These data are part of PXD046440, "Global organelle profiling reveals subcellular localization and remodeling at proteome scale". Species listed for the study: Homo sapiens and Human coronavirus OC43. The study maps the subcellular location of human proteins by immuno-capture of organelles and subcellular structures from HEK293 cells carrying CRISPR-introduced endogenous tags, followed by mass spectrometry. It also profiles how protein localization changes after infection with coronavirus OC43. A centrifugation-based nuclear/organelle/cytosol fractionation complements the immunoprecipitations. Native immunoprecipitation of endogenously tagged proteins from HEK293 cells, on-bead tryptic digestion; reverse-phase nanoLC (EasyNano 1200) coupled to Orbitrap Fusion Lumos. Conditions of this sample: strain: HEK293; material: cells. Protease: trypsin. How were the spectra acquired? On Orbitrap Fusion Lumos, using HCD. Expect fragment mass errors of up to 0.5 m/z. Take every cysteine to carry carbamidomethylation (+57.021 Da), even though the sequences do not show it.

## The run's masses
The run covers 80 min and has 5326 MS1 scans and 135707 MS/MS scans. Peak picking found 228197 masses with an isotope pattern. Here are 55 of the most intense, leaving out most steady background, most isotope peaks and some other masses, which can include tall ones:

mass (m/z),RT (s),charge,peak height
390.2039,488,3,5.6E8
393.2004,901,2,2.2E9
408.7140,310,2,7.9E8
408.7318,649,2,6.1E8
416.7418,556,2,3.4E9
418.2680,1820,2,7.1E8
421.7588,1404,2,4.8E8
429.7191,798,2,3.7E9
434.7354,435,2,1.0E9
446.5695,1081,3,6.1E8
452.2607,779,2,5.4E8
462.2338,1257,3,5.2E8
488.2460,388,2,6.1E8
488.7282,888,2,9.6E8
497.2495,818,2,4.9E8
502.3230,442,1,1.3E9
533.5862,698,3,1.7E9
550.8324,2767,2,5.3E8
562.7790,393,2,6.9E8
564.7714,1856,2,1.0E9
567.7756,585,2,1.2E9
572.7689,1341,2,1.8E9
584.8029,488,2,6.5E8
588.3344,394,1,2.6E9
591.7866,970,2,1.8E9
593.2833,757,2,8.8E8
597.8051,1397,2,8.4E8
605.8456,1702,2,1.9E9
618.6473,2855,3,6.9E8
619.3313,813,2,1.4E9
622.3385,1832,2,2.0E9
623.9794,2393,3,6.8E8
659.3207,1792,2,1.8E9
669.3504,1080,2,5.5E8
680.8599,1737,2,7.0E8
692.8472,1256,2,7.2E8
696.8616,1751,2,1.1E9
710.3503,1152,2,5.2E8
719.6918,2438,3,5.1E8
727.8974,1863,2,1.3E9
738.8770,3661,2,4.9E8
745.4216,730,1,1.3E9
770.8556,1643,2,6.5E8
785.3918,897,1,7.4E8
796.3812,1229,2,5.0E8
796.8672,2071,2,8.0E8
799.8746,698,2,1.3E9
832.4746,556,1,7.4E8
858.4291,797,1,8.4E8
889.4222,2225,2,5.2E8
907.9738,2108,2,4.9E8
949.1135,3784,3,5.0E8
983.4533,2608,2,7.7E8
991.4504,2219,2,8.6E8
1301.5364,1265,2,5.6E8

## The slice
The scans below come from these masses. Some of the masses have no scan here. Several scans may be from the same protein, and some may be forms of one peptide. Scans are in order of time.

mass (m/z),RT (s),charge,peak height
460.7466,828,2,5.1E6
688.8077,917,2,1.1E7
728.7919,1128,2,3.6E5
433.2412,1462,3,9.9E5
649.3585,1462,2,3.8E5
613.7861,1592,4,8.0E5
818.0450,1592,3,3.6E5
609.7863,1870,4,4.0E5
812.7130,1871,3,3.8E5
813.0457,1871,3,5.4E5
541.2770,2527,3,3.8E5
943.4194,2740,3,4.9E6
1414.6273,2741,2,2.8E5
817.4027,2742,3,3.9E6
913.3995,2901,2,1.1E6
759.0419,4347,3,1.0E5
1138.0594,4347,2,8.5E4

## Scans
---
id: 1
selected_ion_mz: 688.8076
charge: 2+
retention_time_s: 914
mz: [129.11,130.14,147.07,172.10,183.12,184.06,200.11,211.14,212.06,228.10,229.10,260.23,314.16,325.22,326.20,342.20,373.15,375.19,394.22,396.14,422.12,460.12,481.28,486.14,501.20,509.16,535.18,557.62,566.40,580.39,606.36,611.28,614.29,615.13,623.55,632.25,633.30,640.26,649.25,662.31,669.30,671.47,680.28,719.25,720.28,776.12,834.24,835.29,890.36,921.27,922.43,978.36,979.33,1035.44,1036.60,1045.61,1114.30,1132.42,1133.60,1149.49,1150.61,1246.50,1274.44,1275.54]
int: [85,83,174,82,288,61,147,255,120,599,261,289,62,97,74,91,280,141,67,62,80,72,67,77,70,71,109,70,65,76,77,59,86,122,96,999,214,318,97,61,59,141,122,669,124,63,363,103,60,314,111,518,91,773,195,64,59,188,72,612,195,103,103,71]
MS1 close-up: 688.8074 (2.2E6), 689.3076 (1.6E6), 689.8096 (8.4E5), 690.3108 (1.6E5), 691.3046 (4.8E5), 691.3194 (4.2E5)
Call: LNNGGSDSPCDLK (secure)
Protein: Rab11 family-interacting protein 2 (RAB11FIP2, Q7L804)
Fragment ions:
632.25 y5
1035.44 y10
719.25 y6
1149.49 y11
228.10 b2
978.36 y9
834.24 y7
640.26 b7-18
921.27 y8
260.23 y2
211.14 b2-17
633.30 y5 isotope
1036.60 y10 isotope
1150.61 y11 isotope
1132.42 y11-17
147.07 y1
200.11 a2
375.19 y3
720.28 y6 isotope
922.43 y8 isotope
535.18 y4
835.29 y7 isotope
1246.50 y12-17
325.22 b3-17
979.33 y9 isotope
342.20 b3
614.29 y5-18
129.11 y1-18
1133.60 y11-17 isotope
509.16 y10-18(2+)
566.40 y11-18(2+)
314.16 a3

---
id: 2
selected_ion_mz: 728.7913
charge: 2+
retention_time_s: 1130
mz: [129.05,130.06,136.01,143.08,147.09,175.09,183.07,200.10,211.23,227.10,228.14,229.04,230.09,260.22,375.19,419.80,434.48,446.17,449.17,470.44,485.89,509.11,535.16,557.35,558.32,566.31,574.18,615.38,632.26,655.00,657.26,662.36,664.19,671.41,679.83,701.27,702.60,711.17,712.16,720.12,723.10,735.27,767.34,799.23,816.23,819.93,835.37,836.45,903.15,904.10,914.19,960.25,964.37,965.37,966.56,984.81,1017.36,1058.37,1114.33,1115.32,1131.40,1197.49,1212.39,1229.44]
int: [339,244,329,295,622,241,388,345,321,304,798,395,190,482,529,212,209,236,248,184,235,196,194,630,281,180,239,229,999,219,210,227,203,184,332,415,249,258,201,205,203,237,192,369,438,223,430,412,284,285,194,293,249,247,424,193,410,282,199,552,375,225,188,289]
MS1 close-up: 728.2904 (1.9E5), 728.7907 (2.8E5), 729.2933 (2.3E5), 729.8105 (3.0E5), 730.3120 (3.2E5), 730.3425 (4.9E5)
Against scan 1, the neutral mass is about 79.97 Da heavier. Shared peaks include scan 1's b2, y1, y2, y3, y4 and y5. Moved by the same mass: that scan's y6 to 799.23, y7 to 914.19, y9 to 1058.37, y10 to 1115.32, y11 to 1229.44.
Call: LNNGGSDS[Phospho]PCDLK (probable)
Protein: Rab11 family-interacting protein 2 (RAB11FIP2, Q7L804)
Fragment ions:
632.26 y5
228.14 b2
147.09 y1
1115.32 y10
375.19 y3
260.22 y2
816.23 y7-98
701.27 y6-98
1017.36 y10-98
1131.40 y11-98
799.23 y6
200.10 a2
129.05 y1-18
679.83 p-98(2+)
1229.44 y11
1058.37 y9
615.38 y11(2+)
1197.49 b11
914.19 y7
535.16 y4
1212.39 b12-98 or y11-17
566.31 y11-98(2+)

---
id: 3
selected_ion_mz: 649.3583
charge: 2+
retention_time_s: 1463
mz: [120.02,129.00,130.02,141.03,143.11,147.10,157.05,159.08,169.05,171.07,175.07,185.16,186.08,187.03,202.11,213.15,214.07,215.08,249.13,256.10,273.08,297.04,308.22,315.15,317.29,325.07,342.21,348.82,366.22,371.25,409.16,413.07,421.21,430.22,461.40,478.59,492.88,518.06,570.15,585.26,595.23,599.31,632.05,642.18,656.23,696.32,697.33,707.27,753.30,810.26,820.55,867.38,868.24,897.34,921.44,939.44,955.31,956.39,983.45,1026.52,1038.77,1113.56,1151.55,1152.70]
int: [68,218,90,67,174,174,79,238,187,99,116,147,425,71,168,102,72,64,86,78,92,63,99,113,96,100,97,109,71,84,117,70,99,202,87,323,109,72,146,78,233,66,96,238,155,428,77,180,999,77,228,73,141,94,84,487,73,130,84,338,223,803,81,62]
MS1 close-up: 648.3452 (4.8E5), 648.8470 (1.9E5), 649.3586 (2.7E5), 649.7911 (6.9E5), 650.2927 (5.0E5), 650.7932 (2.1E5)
Call: ALEGRDPELGLK (secure)
Protein: Elongation factor Tu, mitochondrial (TUFM, P49411)
Fragment ions:
1113.56 y10
642.18 b6
129.00 y1-18
430.22 y4
147.10 y1
656.23 y6
185.16 b2
868.24 b8
492.88 y9(2+)
317.29 y3
371.25 b4
1151.55 b11
157.05 a2
297.04 b3-17
1152.70 b11 isotope

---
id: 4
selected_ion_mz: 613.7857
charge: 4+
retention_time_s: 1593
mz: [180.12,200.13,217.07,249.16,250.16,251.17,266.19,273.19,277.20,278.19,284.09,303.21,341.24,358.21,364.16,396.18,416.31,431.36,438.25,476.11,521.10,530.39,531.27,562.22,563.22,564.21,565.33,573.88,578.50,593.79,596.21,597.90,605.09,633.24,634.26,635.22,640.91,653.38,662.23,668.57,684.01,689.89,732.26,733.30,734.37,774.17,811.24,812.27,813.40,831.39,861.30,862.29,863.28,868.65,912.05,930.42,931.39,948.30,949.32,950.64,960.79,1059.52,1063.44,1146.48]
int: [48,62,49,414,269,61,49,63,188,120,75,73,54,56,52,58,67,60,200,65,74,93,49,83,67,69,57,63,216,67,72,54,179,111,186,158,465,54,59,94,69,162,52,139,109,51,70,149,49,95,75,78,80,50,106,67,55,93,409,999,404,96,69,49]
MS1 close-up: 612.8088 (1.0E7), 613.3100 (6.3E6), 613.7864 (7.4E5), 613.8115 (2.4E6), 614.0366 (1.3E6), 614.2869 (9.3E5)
Call: ASNIM[Oxidation]PSSSFHMSPTSNEDLRK (probable); else ASNIMPSSSFHM[Oxidation]SPTSNEDLRK (outside chance)
Protein: Rab11 family-interacting protein 2 (RAB11FIP2, Q7L804)
Fragment ions (best match):
640.91 y17(3+)
960.79 y17(2+)
689.89 y18(3+)
912.05 y16(2+)
1059.52 y9
530.39 y9(2+)
861.30 y7
303.21 y2
416.31 y3
273.19 b3
431.36 y7(2+)
868.65 y15(2+)
266.19 y4(2+)
1146.48 y10

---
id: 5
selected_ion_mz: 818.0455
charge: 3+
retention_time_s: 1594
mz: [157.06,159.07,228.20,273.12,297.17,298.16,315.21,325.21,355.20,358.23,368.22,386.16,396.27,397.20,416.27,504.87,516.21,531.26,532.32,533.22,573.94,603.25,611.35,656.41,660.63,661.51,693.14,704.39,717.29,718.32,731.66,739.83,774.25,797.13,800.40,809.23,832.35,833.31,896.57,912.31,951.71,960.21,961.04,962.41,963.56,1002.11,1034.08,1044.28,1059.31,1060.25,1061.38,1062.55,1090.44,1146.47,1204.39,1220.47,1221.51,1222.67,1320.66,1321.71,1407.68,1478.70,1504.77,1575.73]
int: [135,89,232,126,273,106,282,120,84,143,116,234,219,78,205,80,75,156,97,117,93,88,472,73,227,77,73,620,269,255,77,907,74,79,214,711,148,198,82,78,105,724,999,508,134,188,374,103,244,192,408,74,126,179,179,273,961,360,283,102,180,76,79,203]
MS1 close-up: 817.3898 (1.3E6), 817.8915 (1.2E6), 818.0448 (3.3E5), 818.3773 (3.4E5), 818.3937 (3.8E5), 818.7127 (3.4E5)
Same neutral mass as scan 4, in a different charge state and at about the same time. The peaks in common include scan 4's b3, y3, y10 and y16(2+).
Call: ASNIM[Oxidation]PSSSFHMSPTSNEDLRK (secure)
Protein: Rab11 family-interacting protein 2 (RAB11FIP2, Q7L804)
Fragment ions:
960.21 y17(2+)
962.41 y8
1034.08 y18(2+)
717.29 b7
386.16 b4
416.27 y3
1146.47 y10
531.26 y4
963.56 y8 isotope
1090.44 y19(2+)
273.12 b3
533.22 b5
368.22 b4-18
573.94 y10(2+)
159.07 b2
912.31 y16(2+)
516.21 b5-17
774.25 y6

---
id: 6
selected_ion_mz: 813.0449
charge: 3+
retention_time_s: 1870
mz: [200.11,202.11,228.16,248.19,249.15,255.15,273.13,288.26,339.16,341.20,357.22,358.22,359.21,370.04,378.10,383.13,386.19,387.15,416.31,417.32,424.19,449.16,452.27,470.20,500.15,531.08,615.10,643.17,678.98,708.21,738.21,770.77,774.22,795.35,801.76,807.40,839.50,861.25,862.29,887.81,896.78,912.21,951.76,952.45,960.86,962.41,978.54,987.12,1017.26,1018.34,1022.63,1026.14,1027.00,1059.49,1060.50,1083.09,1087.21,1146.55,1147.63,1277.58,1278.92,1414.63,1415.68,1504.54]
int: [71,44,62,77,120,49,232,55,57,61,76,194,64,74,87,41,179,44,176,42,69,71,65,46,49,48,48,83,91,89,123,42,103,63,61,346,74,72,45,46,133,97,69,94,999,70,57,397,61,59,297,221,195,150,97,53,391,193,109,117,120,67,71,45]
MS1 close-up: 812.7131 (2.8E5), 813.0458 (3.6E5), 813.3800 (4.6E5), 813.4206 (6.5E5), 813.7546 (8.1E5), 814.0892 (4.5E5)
Call: ASNIMPSSSFHMSPTSNEDLRK via the M+1 peak (uncertain)
Protein: Rab11 family-interacting protein 2 (RAB11FIP2, Q7L804), if the peptide is right
Fragment ions:
960.86 y17(2+)
1022.63 b10
273.13 b3
1026.14 y18(2+)
358.22 a4
1146.55 y10
386.19 b4
416.31 y3
1059.49 y9
738.21 b14(2+)
1277.58 y11
1147.63 y10 isotope
774.22 y6
912.21 y16(2+)
1060.50 y9 isotope
708.21 y12(2+)
1415.68 y12 isotope
962.41 y8
1414.63 y12
500.15 b5-17
255.15 b3-18
387.15 b4 isotope
417.32 y3 isotope

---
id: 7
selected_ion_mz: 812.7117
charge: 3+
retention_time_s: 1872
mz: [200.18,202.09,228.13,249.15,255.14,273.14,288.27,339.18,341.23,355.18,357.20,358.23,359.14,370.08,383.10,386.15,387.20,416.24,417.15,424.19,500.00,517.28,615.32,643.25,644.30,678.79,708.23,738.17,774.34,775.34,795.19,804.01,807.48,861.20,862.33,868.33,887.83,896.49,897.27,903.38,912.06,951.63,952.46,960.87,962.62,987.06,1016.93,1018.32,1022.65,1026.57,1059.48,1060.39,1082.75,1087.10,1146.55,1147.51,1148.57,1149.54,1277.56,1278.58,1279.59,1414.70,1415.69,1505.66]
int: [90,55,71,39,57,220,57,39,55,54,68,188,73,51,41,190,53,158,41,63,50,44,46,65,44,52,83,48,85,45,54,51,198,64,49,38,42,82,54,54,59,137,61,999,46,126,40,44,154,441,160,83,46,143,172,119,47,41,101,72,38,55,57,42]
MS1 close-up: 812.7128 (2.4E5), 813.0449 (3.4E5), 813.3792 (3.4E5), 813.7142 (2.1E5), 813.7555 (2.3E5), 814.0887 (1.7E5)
Relative to scan 4, this peptide measures about 16.00 Da lighter. Shared peaks include scan 4's b3, y3, y9, y10, y15(2+), y16(2+) and y17(2+).
Call: ASNIMPSSSFHMSPTSNEDLRK (secure)
Protein: Rab11 family-interacting protein 2 (RAB11FIP2, Q7L804)
Fragment ions:
960.87 y17(2+)
273.14 b3
386.15 b4
358.23 a4
1146.55 y10
1059.48 y9
416.24 y3
951.63 y17-18(2+)
1147.51 y10 isotope
1277.56 y11
774.34 y6
708.23 y12(2+)
1060.39 y9 isotope
1278.58 y11 isotope
643.25 y5-17
912.06 y16(2+)
255.14 b3-18
1415.69 y12 isotope
1414.70 y12
387.20 b4 isotope
1082.75 y19(2+)
775.34 y6 isotope
517.28 b5
417.15 y3 isotope
1016.93 y18-18(2+)
868.33 y15(2+)

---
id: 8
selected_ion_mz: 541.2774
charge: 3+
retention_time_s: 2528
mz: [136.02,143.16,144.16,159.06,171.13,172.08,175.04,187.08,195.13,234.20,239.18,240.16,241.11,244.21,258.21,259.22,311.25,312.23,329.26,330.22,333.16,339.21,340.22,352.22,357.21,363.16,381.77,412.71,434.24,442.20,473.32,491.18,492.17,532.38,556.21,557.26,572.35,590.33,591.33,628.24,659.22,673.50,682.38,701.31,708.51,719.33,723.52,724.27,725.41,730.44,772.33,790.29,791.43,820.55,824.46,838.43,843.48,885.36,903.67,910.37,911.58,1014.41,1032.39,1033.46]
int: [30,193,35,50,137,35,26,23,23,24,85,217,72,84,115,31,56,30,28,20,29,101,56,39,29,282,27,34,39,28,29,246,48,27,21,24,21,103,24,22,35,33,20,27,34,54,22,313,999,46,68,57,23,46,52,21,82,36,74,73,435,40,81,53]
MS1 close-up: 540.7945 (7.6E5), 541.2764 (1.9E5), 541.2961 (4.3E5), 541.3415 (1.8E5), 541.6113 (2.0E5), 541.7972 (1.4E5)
Call: EEFRDLLEVGTASR (secure)
Protein: Kinesin-like protein KIF7 (KIF7, Q2M1P5)
Fragment ions:
724.27 b13(2+)
491.18 y5
590.33 y6
339.21 b5(2+)
1032.39 b8
772.33 b6-18
790.29 b6
719.33 y7
1033.46 b8 isotope
492.17 y5 isotope
1014.41 b8-18
434.24 y4
885.36 b7-18
659.22 b5-18
333.16 y3
701.31 y7-18
175.04 y1
591.33 y6 isotope
791.43 b6 isotope
572.35 y6-18
682.38 y12(2+)

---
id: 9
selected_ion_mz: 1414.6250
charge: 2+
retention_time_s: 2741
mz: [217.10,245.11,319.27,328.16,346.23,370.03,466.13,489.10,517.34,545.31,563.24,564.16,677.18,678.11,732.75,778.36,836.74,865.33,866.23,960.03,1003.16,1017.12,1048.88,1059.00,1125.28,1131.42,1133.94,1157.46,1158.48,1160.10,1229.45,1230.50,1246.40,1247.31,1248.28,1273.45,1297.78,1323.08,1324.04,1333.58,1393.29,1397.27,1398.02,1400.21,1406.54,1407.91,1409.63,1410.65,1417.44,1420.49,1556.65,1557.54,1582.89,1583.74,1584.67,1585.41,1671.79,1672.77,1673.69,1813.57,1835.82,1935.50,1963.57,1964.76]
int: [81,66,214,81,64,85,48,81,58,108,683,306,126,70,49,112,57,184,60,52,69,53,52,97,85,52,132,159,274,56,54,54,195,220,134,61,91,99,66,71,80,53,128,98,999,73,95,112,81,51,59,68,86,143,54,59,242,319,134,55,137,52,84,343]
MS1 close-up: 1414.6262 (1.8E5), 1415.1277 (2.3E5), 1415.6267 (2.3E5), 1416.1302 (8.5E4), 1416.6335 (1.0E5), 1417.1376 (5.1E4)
Call: SPNAFSENRQDYFDYESTNPFTAK (secure)
Protein: Rab11 family-interacting protein 2 (RAB11FIP2, Q7L804)
Fragment ions:
1406.54 p-17(2+)
563.24 y5
1964.76 y16-17
564.16 y5 isotope
1671.79 b14
319.27 y3
1246.40 b11
865.33 y8
1157.46 y10
677.18 y6
778.36 y7
545.31 y5-18
1323.08 y22(2+)
1409.63 b12
1582.89 y13
370.03 b4
1963.57 b16
489.10 a5
678.11 y6 isotope
1003.16 b9
1557.54 b13 isotope
866.23 y8 isotope
1556.65 b13
517.34 b5
1229.45 b11-17
1131.42 b10
466.13 y4

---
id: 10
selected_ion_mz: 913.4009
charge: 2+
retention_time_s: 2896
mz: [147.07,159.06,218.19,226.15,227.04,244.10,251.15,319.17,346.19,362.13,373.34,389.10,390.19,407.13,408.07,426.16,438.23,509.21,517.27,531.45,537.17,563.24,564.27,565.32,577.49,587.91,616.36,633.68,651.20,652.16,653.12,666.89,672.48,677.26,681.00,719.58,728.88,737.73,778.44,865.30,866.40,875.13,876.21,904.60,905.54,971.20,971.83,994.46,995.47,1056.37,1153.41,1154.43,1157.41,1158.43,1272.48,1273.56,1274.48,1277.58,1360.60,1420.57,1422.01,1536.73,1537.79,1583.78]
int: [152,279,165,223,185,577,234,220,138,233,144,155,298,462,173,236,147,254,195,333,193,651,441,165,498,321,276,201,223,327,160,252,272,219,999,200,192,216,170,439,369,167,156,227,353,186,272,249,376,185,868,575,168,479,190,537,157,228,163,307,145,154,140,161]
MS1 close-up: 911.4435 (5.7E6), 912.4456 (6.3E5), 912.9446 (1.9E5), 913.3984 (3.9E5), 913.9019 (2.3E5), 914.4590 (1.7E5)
Against scan 9, this peptide measures about 1002.45 Da lighter. Recurring here: scan 9's y3, y5, y6, y7, y8 and y10. Moved by the same mass: scan 9's b11 to 244.10 (b2 here), b12 to 407.13 (b3 here).
Call: QDYFDYESTNPFTAK (secure)
Protein: Rab11 family-interacting protein 2 (RAB11FIP2, Q7L804)
Fragment ions:
563.24 y5
244.10 b2
407.13 b3
865.30 y8
652.16 b5-17
390.19 b3-17
994.46 y9
904.60 p-18(2+)
226.15 b2-18
651.20 b5-18
319.17 y3
677.26 y6
537.17 b4-17
1272.48 y11
408.07 b3 isotope
778.44 y7
1157.41 y10
218.19 y2
1360.60 b11
653.12 b5-17 isotope
389.10 b3-18
147.07 y1

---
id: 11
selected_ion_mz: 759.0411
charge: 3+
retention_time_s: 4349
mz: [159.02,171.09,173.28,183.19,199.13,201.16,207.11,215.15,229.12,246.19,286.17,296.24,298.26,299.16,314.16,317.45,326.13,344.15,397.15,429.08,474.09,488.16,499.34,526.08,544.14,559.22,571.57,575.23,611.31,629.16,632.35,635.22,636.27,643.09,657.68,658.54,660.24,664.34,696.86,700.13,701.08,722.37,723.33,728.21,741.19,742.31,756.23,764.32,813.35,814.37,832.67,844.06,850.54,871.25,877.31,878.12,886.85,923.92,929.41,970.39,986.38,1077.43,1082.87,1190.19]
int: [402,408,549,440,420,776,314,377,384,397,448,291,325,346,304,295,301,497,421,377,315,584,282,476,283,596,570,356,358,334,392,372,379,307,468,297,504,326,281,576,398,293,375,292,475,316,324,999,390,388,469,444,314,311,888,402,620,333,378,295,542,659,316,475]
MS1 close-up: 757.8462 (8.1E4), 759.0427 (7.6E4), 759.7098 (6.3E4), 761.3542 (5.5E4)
Call: EVDVEGLDEVLSLLEM[Oxidation]GNAAR (secure)
Protein: Kinesin-like protein KIF7 (KIF7, Q2M1P5)
Fragment ions:
764.32 y7
877.31 y8
1077.43 y10
488.16 y5
986.38 b9
344.15 b3
878.12 y8 isotope
246.19 y2
229.12 b2
635.22 y6
629.16 b6
756.23 b14(2+)
643.09 b12(2+)
544.14 a5

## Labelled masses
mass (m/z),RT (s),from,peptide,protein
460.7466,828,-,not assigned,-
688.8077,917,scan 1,LNNGGSDSPCDLK,RAB11FIP2
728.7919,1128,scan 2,LNNGGSDS[Phospho]PCDLK,RAB11FIP2
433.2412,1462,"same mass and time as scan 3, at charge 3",ALEGRDPELGLK,TUFM
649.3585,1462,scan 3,ALEGRDPELGLK,TUFM
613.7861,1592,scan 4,ASNIM[Oxidation]PSSSFHMSPTSNEDLRK (site uncertain),RAB11FIP2
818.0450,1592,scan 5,ASNIM[Oxidation]PSSSFHMSPTSNEDLRK,RAB11FIP2
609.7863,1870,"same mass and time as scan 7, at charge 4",ASNIMPSSSFHMSPTSNEDLRK,RAB11FIP2
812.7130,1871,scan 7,ASNIMPSSSFHMSPTSNEDLRK,RAB11FIP2
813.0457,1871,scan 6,ASNIMPSSSFHMSPTSNEDLRK via the M+1 peak (uncertain),"RAB11FIP2, if the peptide is right"
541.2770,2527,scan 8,EEFRDLLEVGTASR,KIF7
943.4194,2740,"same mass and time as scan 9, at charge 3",SPNAFSENRQDYFDYESTNPFTAK,RAB11FIP2
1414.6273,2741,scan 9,SPNAFSENRQDYFDYESTNPFTAK,RAB11FIP2
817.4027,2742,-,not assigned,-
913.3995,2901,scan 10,QDYFDYESTNPFTAK,RAB11FIP2
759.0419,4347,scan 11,EVDVEGLDEVLSLLEM[Oxidation]GNAAR,KIF7
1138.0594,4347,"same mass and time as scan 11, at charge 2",EVDVEGLDEVLSLLEM[Oxidation]GNAAR,KIF7

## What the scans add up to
- Scans 1, 2, 4, 5, 7, 9 and 10: 4 peptides of Rab11 family-interacting protein 2 (RAB11FIP2, Q7L804). These scans cover residues 375-411 and 414-435 of its 512 residues. Scan 6 may belong here too.
- Scans 8 and 11: 2 peptides of Kinesin-like protein KIF7 (KIF7, Q2M1P5). These scans cover residues 151-164 and 183-203 of its 1343 residues.